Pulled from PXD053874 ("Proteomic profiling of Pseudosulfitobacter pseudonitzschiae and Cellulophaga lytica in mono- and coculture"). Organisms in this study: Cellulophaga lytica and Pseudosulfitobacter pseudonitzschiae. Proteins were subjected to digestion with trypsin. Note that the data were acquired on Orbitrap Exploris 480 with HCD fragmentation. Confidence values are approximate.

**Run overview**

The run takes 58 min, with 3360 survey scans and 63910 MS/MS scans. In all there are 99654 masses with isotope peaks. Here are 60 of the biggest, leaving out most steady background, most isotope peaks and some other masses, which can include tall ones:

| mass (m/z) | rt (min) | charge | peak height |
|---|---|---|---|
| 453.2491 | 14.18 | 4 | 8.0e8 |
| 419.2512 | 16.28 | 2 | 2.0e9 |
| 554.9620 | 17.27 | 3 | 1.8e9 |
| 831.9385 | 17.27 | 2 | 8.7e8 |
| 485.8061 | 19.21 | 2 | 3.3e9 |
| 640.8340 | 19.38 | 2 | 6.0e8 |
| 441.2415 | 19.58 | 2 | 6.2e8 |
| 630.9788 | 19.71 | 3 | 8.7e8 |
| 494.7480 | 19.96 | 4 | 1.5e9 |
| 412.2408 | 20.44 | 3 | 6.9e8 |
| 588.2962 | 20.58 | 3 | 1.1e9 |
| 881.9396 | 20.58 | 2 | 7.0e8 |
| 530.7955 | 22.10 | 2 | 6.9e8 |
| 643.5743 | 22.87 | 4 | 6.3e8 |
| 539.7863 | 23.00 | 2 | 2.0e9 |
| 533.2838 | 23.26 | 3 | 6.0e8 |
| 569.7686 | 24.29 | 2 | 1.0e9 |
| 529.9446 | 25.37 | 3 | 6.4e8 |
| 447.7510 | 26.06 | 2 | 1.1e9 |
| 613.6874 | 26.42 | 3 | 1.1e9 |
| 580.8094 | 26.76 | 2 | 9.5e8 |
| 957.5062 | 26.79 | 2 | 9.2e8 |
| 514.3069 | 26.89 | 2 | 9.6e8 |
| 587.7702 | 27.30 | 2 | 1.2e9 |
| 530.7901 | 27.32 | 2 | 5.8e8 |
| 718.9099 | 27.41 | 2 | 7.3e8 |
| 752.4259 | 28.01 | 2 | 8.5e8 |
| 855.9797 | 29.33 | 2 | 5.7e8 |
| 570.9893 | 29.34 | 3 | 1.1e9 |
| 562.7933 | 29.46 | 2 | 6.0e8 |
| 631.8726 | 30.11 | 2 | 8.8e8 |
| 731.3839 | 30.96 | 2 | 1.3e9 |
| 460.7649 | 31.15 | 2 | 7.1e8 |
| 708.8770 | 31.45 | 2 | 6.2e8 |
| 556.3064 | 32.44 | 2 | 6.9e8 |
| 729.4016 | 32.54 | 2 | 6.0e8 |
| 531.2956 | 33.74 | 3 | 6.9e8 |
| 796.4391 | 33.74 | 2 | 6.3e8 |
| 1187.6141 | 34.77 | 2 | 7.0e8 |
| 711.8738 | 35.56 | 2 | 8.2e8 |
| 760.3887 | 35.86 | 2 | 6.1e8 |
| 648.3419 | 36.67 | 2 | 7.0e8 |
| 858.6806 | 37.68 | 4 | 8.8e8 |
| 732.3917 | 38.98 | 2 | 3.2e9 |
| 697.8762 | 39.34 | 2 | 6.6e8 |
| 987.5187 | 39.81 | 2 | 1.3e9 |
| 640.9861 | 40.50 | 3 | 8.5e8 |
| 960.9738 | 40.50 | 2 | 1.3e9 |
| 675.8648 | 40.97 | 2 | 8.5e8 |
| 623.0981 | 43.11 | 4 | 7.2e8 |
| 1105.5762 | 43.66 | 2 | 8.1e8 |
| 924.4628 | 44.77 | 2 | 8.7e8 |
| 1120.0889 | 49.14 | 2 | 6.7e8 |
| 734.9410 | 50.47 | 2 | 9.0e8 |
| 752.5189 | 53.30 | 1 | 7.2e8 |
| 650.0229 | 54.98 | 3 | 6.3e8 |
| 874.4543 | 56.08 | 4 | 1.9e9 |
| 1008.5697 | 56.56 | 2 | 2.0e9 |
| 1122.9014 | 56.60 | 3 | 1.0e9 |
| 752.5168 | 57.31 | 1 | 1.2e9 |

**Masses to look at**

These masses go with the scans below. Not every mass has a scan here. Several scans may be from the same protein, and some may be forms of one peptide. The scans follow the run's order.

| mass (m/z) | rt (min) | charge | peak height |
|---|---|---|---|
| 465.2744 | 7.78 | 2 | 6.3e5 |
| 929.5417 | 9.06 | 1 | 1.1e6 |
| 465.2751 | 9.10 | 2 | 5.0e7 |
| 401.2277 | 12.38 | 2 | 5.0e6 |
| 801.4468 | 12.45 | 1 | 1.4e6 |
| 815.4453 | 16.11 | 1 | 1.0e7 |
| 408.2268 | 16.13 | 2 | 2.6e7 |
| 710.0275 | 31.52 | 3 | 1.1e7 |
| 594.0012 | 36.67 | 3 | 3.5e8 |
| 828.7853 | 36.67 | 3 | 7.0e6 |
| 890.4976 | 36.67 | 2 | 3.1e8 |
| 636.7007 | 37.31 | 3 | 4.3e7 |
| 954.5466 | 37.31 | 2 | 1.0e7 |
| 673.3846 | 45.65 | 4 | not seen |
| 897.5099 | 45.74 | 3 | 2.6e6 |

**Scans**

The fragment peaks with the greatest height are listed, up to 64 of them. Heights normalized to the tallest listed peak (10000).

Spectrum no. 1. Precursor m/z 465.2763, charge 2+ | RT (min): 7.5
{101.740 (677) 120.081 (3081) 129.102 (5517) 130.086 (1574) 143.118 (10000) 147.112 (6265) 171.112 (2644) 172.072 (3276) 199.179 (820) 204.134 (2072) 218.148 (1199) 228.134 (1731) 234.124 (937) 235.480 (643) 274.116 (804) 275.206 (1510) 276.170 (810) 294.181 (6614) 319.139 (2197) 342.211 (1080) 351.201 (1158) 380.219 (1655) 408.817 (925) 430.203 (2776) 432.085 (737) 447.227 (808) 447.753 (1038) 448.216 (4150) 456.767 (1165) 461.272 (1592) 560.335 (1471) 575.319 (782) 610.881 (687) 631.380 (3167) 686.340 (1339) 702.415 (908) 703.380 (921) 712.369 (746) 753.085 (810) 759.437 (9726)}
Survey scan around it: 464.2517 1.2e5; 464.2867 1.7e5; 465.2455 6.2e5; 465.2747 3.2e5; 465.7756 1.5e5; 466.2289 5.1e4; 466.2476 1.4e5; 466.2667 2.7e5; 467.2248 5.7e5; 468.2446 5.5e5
Assigned peaks: 129.102 = y1-H2O+ | 130.086 = y1-NH3+ | 143.118 = a2+ | 147.112 = y1+ | 171.112 = b2+ | 228.134 = b3+ | 275.206 = y2+ | 380.219 = y8++ | 456.767 = precursor-NH3++ | 461.272 = y4+ | 560.335 = y5+ | 631.380 = y6+ | 702.415 = y7+ | 759.437 = y8+
Best hit: GIGAAVADKK 0.99
Source protein: Large ribosomal subunit protein uL5 (rplE, F0RF04)

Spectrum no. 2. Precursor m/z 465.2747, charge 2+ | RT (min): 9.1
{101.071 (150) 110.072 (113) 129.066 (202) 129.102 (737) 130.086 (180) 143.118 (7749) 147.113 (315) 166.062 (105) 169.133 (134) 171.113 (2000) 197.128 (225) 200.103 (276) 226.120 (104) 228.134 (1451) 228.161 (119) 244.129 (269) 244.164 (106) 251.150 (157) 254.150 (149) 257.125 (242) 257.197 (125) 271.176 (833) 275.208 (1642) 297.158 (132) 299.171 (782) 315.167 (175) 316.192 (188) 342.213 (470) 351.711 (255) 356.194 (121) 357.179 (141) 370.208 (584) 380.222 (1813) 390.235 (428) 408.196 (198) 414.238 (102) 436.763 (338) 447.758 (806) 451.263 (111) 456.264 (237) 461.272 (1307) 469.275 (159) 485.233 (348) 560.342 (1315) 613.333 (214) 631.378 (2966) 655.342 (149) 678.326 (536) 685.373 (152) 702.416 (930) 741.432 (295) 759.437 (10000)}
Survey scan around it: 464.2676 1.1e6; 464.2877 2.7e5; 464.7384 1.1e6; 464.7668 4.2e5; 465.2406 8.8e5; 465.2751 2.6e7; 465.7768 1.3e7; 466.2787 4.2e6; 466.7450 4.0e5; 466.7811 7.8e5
Same precursor as scan 1, but 2 min later. Recurring here: that scan's y1+, y2+, y4+, y5+, y6+, y7+, y8+ and y8++.
Assigned peaks: 101.071 = internal GA-CO | 129.066 = internal GA | 129.102 = y1-H2O+ | 130.086 = y1-NH3+ | 143.118 = a2+ | 147.113 = y1+ | 171.113 = b2+ | 200.103 = internal GAA | 228.134 = b3+ | 244.129 = internal DK | 257.197 = y2-H2O+ | 271.176 = a4+ | 275.208 = y2+ | 299.171 = b4+ | 315.167 = internal ADK | 316.192 = y6++ | 342.213 = a5+ | 351.711 = y7++ | 357.179 = internal AVAD | 370.208 = b5+ | 380.222 = y8++ | 390.235 = y3+ | 414.238 = internal VADK | 436.763 = y9++ | 451.263 = b6-H2O+ | 461.272 = y4+ | 469.275 = b6+ | 560.342 = y5+ | 631.378 = y6+ | 655.342 = b8+ | 702.416 = y7+ | 741.432 = y8-H2O+ | 759.437 = y8+
Best hit: GIGAAVADKK 0.99
Source protein: Large ribosomal subunit protein uL5 (rplE, F0RF04)

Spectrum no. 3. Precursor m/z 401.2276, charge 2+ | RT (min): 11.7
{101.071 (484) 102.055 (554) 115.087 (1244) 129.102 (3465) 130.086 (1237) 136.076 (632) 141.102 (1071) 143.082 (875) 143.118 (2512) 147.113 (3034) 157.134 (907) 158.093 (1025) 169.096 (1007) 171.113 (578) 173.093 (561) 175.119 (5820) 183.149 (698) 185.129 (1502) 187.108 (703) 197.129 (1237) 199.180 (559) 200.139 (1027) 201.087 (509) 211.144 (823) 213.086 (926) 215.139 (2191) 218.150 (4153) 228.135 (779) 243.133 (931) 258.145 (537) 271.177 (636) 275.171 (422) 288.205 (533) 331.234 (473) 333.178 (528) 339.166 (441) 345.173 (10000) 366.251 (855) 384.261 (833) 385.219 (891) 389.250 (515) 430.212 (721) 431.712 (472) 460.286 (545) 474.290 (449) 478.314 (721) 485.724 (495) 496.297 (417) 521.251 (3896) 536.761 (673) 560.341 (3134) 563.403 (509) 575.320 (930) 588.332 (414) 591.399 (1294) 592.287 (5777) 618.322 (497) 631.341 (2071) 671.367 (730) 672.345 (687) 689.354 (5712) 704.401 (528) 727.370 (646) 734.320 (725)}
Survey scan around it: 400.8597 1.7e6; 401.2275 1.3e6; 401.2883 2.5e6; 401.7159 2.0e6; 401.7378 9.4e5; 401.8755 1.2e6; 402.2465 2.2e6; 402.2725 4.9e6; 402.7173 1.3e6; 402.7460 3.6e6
Relative to scan 2, this peptide measures about 128.09 Da lighter. Recurring here: that scan's b2+, b3+ and y1+. Shifted by that mass: that scan's y4+ to 333.178 (y3+ here), y8+ to 631.341 (y7+ here).
Assigned peaks: 129.102 = y1-H2O+ | 130.086 = y1-NH3+ | 143.118 = a2+ | 147.113 = y1+ | 171.113 = b2+ | 200.139 = a3+ | 228.135 = b3+ | 333.178 = y3+ | 631.341 = y7+
Best hit: GIGAAVADK 0.60
Source protein: Large ribosomal subunit protein uL5 (rplE, F0RF04), if the peptide is right

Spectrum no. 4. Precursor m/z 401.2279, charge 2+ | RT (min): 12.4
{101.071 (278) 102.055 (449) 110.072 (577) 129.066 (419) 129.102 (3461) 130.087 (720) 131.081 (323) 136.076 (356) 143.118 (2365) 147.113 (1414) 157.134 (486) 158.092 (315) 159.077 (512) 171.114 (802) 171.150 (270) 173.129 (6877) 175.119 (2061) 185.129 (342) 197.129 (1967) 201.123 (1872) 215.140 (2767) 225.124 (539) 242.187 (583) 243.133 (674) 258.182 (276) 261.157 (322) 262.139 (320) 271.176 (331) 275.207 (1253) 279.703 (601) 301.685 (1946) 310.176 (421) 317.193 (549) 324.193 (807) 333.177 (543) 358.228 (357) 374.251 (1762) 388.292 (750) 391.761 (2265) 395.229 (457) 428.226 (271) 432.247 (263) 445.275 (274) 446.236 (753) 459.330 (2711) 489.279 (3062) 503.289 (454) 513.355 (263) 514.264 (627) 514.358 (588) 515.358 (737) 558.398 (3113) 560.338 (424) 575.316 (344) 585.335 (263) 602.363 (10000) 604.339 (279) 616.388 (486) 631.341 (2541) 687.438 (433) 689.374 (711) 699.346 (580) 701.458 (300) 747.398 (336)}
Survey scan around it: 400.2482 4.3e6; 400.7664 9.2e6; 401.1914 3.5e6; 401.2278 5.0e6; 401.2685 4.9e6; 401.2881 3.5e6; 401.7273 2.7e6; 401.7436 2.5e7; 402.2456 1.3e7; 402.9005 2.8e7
Compared with scan 2, this peptide measures about 128.09 Da lighter. Recurring here: that scan's b2+ and y1+. Shifted by that mass: scan 2's y3+ to 262.139 (y2+ here), y4+ to 333.177 (y3+ here), y5+ to 432.247 (y4+ here), y6+ to 503.289 (y5+ here), y8+ to 631.341 (y7+ here).
Assigned peaks: 129.102 = y1-H2O+ | 130.087 = y1-NH3+ | 143.118 = a2+ | 147.113 = y1+ | 171.114 = b2+ | 262.139 = y2+ | 333.177 = y3+ | 432.247 = y4+ | 503.289 = y5+ | 631.341 = y7+
Best hit: GIGAAVADK 0.90
Source protein: Large ribosomal subunit protein uL5 (rplE, F0RF04)

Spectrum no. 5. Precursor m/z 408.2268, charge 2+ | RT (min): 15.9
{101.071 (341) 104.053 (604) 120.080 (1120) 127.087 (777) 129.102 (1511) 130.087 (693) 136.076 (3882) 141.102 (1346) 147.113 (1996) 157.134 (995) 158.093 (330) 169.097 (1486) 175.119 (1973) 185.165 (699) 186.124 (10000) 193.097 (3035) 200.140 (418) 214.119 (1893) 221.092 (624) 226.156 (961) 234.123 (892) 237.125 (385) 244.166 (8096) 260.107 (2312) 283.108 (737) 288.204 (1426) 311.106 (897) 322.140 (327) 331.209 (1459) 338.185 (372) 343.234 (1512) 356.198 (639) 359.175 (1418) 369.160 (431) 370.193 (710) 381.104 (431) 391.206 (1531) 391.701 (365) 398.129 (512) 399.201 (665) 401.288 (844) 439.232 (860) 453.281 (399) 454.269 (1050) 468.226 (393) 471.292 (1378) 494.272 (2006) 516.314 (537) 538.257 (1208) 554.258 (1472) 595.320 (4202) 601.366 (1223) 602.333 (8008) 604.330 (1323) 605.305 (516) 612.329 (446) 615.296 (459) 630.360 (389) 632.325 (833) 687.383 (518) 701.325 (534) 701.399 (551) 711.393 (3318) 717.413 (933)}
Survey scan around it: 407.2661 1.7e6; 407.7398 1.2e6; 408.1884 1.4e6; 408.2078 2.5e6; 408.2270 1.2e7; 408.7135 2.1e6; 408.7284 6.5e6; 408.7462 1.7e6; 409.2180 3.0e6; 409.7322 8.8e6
Assigned peaks: 101.071 = immonium Q | 104.053 = immonium M | 129.102 = y1-H2O+ | 130.087 = y1-NH3+ | 147.113 = y1+ | 186.124 = a2+ | 214.119 = b2+ | 226.156 = y2-H2O+ | 244.166 = y2+ | 343.234 = y3+ | 359.175 = internal VMQ | 453.281 = y4-H2O+ | 454.269 = y4-NH3+ | 471.292 = y4+ | 602.333 = y5+ | 701.399 = y6+
Best hit: NVMQVPK 0.99
Source protein: Large ribosomal subunit protein uL5 (rplE, F0RF04)
Probable co-eluting peptide: GYTYGVR/2 at m/z 408.21, with 175.119 = y1+ | 221.092 = b2+ | 322.140 = b3+ | 331.209 = y3+ | 494.272 = y4+ | 595.320 = y5+

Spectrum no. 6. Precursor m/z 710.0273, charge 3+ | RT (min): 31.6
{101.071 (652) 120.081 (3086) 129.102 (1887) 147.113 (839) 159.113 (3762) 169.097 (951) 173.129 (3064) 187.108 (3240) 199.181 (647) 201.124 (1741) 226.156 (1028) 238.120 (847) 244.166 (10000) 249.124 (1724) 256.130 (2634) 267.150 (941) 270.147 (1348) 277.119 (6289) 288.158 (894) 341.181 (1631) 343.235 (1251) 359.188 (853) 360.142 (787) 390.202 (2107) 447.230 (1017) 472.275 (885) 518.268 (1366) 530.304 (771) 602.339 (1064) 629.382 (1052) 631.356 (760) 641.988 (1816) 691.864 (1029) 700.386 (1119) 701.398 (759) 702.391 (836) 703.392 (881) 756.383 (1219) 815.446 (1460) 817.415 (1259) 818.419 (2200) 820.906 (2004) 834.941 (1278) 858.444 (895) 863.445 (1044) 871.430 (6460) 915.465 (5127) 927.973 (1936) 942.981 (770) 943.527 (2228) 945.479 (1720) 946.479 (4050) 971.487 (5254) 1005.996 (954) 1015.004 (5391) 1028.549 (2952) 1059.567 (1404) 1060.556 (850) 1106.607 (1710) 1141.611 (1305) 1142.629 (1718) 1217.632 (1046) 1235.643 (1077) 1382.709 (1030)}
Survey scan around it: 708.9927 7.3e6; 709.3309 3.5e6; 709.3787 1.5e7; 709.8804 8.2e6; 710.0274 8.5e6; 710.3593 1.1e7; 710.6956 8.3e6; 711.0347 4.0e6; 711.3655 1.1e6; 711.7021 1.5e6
Relative to scan 5, the neutral mass is about 1312.62 Da heavier. The peaks in common include scan 5's y1+, y2+, y3+, y5+ and y6+.
Assigned peaks: 101.071 = immonium Q | 120.081 = immonium F | 129.102 = y1-H2O+ | 147.113 = y1+ | 159.113 = a2+ | 169.097 = b2-H2O+ | 173.129 = internal SL-CO | 187.108 = b2+ | 201.124 = internal SL | 226.156 = y2-H2O+ | 244.166 = y2+ | 249.124 = internal EF-CO | 256.130 = b3-H2O+ | 270.147 = internal SSL-H2O | 277.119 = internal EF | 288.158 = internal SSL | 343.235 = y3+ | 360.142 = internal TEE | 472.275 = y8++ | 602.339 = y5+ | 691.864 = y11++ | 701.398 = y6+ | 756.383 = y12++ | 815.446 = y7+ | 820.906 = y13++ | 871.430 = y14++ | 927.973 = y15++ | 971.487 = y16++ | 1005.996 = y17-H2O++ | 1015.004 = y17++ | 1106.607 = y9+ | 1217.632 = y10-H2O+ | 1235.643 = y10+ | 1382.709 = y11+
Best hit: VSSLTEEFEYKNVMQVPK 0.99
Source protein: Large ribosomal subunit protein uL5 (rplE, F0RF04)

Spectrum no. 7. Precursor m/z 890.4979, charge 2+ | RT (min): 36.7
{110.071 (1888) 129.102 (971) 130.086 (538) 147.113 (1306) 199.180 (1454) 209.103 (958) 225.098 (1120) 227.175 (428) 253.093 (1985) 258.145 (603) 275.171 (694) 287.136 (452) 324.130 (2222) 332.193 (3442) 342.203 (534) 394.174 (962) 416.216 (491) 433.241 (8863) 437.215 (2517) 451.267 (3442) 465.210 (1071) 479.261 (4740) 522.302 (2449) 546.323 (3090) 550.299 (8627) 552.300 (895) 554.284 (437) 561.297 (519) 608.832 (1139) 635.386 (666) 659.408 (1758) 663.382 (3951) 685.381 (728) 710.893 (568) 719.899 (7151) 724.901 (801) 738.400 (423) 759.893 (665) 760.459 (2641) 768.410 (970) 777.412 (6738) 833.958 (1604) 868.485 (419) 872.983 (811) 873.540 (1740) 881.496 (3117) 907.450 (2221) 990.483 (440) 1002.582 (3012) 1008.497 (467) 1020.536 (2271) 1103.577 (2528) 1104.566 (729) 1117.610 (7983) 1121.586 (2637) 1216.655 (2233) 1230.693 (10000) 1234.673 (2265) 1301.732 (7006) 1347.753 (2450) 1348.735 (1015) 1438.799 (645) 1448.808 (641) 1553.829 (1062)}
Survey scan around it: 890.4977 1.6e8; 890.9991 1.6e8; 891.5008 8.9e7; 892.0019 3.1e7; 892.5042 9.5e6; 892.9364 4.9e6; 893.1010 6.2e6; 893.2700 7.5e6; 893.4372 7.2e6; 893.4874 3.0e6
Assigned peaks: 110.071 = immonium H | 129.102 = y1-H2O+ | 130.086 = y1-NH3+ | 147.113 = y1+ | 199.180 = a2+ | 209.103 = internal HA | 225.098 = internal DH-CO | 227.175 = b2+ | 253.093 = internal DH | 258.145 = y2-NH3+ | 275.171 = y2+ | 287.136 = internal TGQ | 324.130 = internal DHA | 332.193 = y3+ | 342.203 = b3+ | 416.216 = y4-NH3+ | 433.241 = y4+ | 437.215 = internal IDHA | 451.267 = a4+ | 479.261 = b4+ | 522.302 = a5+ | 546.323 = y5+ | 550.299 = b5+ | 561.297 = b10++ | 608.832 = b11-H2O++ | 635.386 = a6+ | 659.408 = y6+ | 663.382 = b6+ | 710.893 = y13-H2O++ | 719.899 = y13++ | 724.901 = b13++ | 760.459 = y7+ | 768.410 = y14-H2O++ | 777.412 = y14++ | 833.958 = y15++ | 873.540 = y8+ | 881.496 = precursor-H2O++ | 907.450 = b8+ | 1002.582 = y9+ | 1020.536 = b9+ | 1103.577 = b10-H2O+ | 1117.610 = y10+ | 1121.586 = b10+ | 1216.655 = b11-H2O+ | 1230.693 = y11+ | 1234.673 = b11+ | 1301.732 = y12+ | 1347.753 = b12+ | 1438.799 = y13+ | 1448.808 = b13+ | 1553.829 = y14+
Best hit: LIDHAIDELTLITGQK 0.99
Source protein: Large ribosomal subunit protein uL5 (rplE, F0RF04)

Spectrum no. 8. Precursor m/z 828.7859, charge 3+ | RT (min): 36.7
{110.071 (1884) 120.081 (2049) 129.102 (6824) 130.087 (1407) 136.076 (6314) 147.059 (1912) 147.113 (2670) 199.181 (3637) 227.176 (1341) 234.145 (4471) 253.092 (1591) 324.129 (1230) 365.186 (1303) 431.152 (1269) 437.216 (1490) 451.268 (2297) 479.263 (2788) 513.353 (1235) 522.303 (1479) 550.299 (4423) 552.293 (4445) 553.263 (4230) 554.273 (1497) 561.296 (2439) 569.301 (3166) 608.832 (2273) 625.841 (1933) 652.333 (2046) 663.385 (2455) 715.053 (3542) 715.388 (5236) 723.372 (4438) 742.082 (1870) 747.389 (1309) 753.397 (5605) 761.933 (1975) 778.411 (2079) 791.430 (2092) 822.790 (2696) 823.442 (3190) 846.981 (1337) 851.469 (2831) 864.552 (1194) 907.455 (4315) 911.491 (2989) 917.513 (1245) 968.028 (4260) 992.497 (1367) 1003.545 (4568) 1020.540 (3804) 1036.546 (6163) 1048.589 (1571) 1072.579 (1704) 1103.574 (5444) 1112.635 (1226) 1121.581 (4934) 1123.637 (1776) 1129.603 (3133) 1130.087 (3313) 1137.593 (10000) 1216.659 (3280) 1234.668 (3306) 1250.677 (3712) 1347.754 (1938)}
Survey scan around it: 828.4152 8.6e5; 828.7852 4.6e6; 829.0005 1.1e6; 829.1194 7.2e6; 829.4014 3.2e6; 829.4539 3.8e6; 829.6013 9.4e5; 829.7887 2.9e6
Against scan 7, the neutral mass is about 704.35 Da heavier. The peaks in common include that scan's b6+, b8+, b9+, b10+, b10++, b11+, b12+ and y1+. Shifted by that mass, divided by the ion's charge: scan 7's y3+ to 1036.546 (y10+ here), y4+ to 1137.593 (y11+ here), y5+ to 1250.677 (y12+ here), y14++ to 1129.603 (y21++ here).
Assigned peaks: 110.071 = immonium H | 129.102 = y1-H2O+ | 130.087 = y1-NH3+ | 147.113 = y1+ | 199.181 = a2+ | 227.176 = b2+ | 234.145 = y2+ | 253.092 = internal DH | 324.129 = internal DHA | 365.186 = y3+ | 437.216 = internal IDHA | 451.268 = a4+ | 479.263 = b4+ | 522.303 = a5+ | 550.299 = b5+ | 552.293 = b10-H2O++ | 553.263 = y5+ | 561.296 = b10++ | 569.301 = y11++ | 608.832 = b11-H2O++ | 625.841 = y12++ | 652.333 = y6+ | 663.385 = b6+ | 715.053 = y20+++ | 715.388 = y20+++ iso1 | 723.372 = y7+ | 753.397 = y21+++ | 778.411 = b7+ | 822.790 = precursor-H2O+++ | 851.469 = y8+ | 907.455 = b8+ | 911.491 = y17++ | 968.028 = y18++ | 1003.545 = y19++ | 1020.540 = b9+ | 1036.546 = y10+ | 1103.574 = b10-H2O+ | 1121.581 = b10+ | 1129.603 = y21++ | 1137.593 = y11+ | 1216.659 = b11-H2O+ | 1234.668 = b11+ | 1250.677 = y12+ | 1347.754 = b12+
Best hit: LIDHAIDELTLITGQKAVSTMSK 0.99
Source protein: Large ribosomal subunit protein uL5 (rplE, F0RF04)

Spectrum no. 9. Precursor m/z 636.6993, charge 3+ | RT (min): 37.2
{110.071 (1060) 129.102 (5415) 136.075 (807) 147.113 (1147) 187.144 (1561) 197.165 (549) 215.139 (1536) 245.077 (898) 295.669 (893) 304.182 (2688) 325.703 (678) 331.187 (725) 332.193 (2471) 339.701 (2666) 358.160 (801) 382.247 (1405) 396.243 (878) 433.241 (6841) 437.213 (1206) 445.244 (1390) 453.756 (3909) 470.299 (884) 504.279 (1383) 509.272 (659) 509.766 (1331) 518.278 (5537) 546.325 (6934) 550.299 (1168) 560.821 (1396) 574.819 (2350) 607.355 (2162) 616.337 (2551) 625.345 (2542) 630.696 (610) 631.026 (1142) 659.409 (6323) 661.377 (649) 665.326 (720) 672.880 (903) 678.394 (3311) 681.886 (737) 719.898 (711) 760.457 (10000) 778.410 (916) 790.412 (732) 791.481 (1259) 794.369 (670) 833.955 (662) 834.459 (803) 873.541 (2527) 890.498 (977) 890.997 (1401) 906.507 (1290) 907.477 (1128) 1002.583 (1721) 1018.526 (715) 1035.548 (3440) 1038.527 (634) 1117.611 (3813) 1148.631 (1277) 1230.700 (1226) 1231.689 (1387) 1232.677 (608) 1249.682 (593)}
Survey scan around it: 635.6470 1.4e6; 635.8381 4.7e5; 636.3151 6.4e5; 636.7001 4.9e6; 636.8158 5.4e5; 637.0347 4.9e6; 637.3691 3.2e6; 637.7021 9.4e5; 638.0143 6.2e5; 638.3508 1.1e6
Compared with scan 7, the neutral mass is about 128.09 Da heavier. Shared peaks include that scan's y6+, y7+, y8+, y9+, y10+, y11+, y13++ and y15++. Shifted by that mass: scan 7's b3+ to 470.299 (b4+ here), b4+ to 607.355 (b5+ here), b5+ to 678.394 (b6+ here), b6+ to 791.481 (b7+ here), b8+ to 1035.548 (b9+ here).
Assigned peaks: 110.071 = immonium H | 129.102 = y1-H2O+ | 147.113 = y1+ | 187.144 = internal LT-CO | 215.139 = internal LT | 245.077 = internal DE | 295.669 = b5-NH3++ | 304.182 = b5++ | 331.187 = b6-NH3++ | 332.193 = y3+ | 339.701 = b6++ | 358.160 = internal IDE | 396.243 = b7++ | 433.241 = y4+ | 437.213 = internal IDHA | 445.244 = b8-NH3++ | 453.756 = b8++ | 470.299 = b4+ | 509.272 = b9-H2O++ | 509.766 = b9-NH3++ | 518.278 = b9++ | 546.325 = y5+ | 550.299 = y10-H2O++ | 574.819 = b10++ | 607.355 = b5+ | 616.337 = b11-H2O++ | 625.345 = b11++ | 630.696 = precursor-H2O+++ | 631.026 = precursor-NH3+++ | 659.409 = y6+ | 672.880 = b12-H2O++ | 678.394 = b6+ | 681.886 = b12++ | 719.898 = y13++ | 760.457 = y7+ | 791.481 = b7+ | 833.955 = y15++ | 834.459 = y15++ iso1 | 873.541 = y8+ | 890.498 = y16++ | 890.997 = y16++ iso1 | 906.507 = b8+ | 1002.583 = y9+ | 1018.526 = b9-NH3+ | 1035.548 = b9+ | 1117.611 = y10+ | 1148.631 = b10+ | 1230.700 = y11+ | 1249.682 = b11+
Best hit: KLIDHAIDELTLITGQK 0.99
Source protein: Large ribosomal subunit protein uL5 (rplE, F0RF04)

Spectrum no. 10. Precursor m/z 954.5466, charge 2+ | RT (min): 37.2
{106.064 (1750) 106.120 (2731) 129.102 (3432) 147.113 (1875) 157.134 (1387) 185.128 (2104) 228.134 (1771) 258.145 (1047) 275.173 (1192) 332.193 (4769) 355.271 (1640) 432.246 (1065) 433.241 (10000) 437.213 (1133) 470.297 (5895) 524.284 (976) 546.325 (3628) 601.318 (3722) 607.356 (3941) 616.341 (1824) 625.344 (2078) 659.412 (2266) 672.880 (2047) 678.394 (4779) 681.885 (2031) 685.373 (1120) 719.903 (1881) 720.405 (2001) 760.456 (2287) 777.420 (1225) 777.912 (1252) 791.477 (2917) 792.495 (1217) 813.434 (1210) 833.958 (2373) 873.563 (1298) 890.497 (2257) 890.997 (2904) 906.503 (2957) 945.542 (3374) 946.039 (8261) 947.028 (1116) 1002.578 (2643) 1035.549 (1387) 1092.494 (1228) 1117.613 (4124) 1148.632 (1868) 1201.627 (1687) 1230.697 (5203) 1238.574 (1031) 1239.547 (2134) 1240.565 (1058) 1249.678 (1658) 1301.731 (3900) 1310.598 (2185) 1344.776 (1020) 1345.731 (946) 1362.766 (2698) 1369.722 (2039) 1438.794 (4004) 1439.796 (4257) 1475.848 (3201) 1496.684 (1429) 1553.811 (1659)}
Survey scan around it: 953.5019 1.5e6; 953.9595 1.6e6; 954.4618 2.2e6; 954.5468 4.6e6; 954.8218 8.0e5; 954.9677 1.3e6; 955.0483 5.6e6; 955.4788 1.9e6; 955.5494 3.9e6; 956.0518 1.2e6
Same neutral mass as scan 9, at another charge and at about the same time. Shared peaks include that scan's y6+, y7+, y9+, y10+, y11+, y13++, y15++ and y16++.
Assigned peaks: 129.102 = y1-H2O+ | 147.113 = y1+ | 157.134 = internal AI-CO | 185.128 = internal AI | 258.145 = y2-NH3+ | 275.173 = y2+ | 332.193 = y3+ | 355.271 = b3+ | 433.241 = y4+ | 437.213 = internal IDHA | 470.297 = b4+ | 546.325 = y5+ | 607.356 = b5+ | 616.341 = b11-H2O++ | 625.344 = b11++ | 659.412 = y6+ | 672.880 = b12-H2O++ | 678.394 = b6+ | 681.885 = b12++ | 719.903 = y13++ | 720.405 = y13++ iso1 | 760.456 = y7+ | 777.420 = y14++ | 791.477 = b7+ | 833.958 = y15++ | 890.497 = y16++ | 890.997 = y16++ iso1 | 906.503 = b8+ | 945.542 = precursor-H2O++ | 946.039 = precursor-NH3++ | 1002.578 = y9+ | 1035.549 = b9+ | 1117.613 = y10+ | 1148.632 = b10+ | 1230.697 = y11+ | 1249.678 = b11+ | 1301.731 = y12+ | 1345.731 = b12-NH3+ | 1362.766 = b12+ | 1438.794 = y13+ | 1439.796 = y13+ iso1 | 1475.848 = b13+ | 1553.811 = y14+
Best hit: KLIDHAIDELTLITGQK 0.99
Source protein: Large ribosomal subunit protein uL5 (rplE, F0RF04)

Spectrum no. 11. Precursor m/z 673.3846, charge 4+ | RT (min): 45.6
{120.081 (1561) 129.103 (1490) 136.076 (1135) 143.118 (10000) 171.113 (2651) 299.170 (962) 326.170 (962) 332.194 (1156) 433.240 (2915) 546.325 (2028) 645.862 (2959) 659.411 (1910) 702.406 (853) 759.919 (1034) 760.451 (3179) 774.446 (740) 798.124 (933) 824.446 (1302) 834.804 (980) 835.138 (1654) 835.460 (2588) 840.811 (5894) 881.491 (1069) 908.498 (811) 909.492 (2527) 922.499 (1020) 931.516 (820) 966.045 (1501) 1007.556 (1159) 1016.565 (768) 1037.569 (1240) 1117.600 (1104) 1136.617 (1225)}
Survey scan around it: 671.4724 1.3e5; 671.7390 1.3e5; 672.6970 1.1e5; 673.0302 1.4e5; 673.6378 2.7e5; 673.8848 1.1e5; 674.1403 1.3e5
Relative to scan 10, this peptide measures about 782.43 Da heavier. The peaks in common include that scan's y3+, y4+, y5+, y6+, y7+ and y10+. Moved by the same mass, divided by the ion's charge: that scan's b11++ to 1016.565 (b20++ here).
Assigned peaks: 129.103 = y1-H2O+ | 143.118 = a2+ | 171.113 = b2+ | 299.170 = b4+ | 332.194 = y3+ | 433.240 = y4+ | 546.325 = y5+ | 659.411 = y6+ | 760.451 = y7+ | 774.446 = y21+++ | 798.124 = y22+++ | 840.811 = y24+++ | 881.491 = y16-H2O++ | 909.492 = b18++ | 966.045 = b19++ | 1007.556 = b20-H2O++ | 1016.565 = b20++ | 1117.600 = y10+
Best hit: GIGAAVADKKLIDHAIDELTLITGQK 0.90
Source protein: Large ribosomal subunit protein uL5 (rplE, F0RF04)

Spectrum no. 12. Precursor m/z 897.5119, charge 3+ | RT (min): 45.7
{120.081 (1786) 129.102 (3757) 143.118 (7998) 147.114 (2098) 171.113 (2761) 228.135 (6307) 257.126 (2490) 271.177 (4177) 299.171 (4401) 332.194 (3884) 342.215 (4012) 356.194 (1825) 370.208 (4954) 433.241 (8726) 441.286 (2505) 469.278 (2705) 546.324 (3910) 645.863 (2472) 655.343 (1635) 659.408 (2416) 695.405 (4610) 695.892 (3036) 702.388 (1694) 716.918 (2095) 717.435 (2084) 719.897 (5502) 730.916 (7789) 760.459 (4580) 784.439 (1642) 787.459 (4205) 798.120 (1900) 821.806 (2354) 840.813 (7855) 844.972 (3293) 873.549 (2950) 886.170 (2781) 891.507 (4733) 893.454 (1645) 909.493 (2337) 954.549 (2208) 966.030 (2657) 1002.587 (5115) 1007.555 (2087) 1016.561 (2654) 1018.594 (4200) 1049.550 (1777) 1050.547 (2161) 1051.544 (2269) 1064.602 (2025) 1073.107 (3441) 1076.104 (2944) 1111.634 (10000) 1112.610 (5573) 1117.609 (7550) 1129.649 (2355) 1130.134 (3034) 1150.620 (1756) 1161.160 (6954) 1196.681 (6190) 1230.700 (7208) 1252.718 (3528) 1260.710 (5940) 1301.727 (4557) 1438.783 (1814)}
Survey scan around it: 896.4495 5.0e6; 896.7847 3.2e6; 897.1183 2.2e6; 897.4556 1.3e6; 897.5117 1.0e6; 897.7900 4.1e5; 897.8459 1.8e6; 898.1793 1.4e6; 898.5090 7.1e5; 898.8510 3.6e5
Same neutral mass as scan 11, in a different charge state and at about the same time. Shared peaks include that scan's b20++, y3+, y4+, y5+, y6+, y7+, y10+ and y24+++.
Assigned peaks: 129.102 = y1-H2O+ | 143.118 = a2+ | 147.114 = y1+ | 171.113 = b2+ | 228.135 = b3+ | 271.177 = a4+ | 299.171 = b4+ | 332.194 = y3+ | 342.215 = a5+ | 370.208 = b5+ | 433.241 = y4+ | 441.286 = a6+ | 469.278 = b6+ | 546.324 = y5+ | 655.343 = b8+ | 659.408 = y6+ | 695.405 = b14++ | 719.897 = y13++ | 730.916 = b15++ | 760.459 = y7+ | 787.459 = b16++ | 821.806 = y23+++ | 840.813 = y24+++ | 844.972 = b17++ | 873.549 = y8+ | 891.507 = precursor-H2O+++ | 909.493 = b18++ | 954.549 = y17++ | 966.030 = b19++ | 1002.587 = y9+ | 1007.555 = b20-H2O++ | 1016.561 = b20++ | 1018.594 = y18++ | 1064.602 = b21-NH3++ | 1073.107 = b21++ | 1076.104 = y19++ | 1111.634 = y20++ | 1117.609 = y10+ | 1129.649 = b22++ | 1161.160 = y21++ | 1196.681 = y22++ | 1230.700 = y11+ | 1252.718 = b13+ | 1260.710 = y24++ | 1301.727 = y12+ | 1438.783 = y13+
Best hit: GIGAAVADKKLIDHAIDELTLITGQK 0.99
Source protein: Large ribosomal subunit protein uL5 (rplE, F0RF04)

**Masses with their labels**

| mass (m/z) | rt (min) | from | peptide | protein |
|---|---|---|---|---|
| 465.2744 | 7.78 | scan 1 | GIGAAVADKK | rplE |
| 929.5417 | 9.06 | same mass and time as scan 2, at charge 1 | GIGAAVADKK | rplE |
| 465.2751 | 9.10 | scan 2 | GIGAAVADKK | rplE |
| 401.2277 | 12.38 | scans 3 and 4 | GIGAAVADK | rplE |
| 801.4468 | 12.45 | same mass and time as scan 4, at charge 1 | GIGAAVADK | rplE |
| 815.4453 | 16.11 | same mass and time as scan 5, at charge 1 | NVMQVPK | rplE |
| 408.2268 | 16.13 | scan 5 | NVMQVPK | rplE |
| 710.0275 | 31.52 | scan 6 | VSSLTEEFEYKNVMQVPK | rplE |
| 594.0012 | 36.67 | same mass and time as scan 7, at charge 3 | LIDHAIDELTLITGQK | rplE |
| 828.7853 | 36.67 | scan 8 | LIDHAIDELTLITGQKAVSTMSK | rplE |
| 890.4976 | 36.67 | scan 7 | LIDHAIDELTLITGQK | rplE |
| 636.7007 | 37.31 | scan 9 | KLIDHAIDELTLITGQK | rplE |
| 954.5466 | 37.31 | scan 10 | KLIDHAIDELTLITGQK | rplE |
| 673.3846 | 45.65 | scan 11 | GIGAAVADKKLIDHAIDELTLITGQK | rplE |
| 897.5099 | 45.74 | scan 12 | GIGAAVADKKLIDHAIDELTLITGQK | rplE |

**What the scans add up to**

- Scans 1, 2, 4, 5, 6, 7, 8, 9, 10, 11 and 12: 8 peptides of Large ribosomal subunit protein uL5 (rplE, F0RF04). These scans cover residues 16-33 and 42-74 of its 183 residues. Scan 3 may belong here too.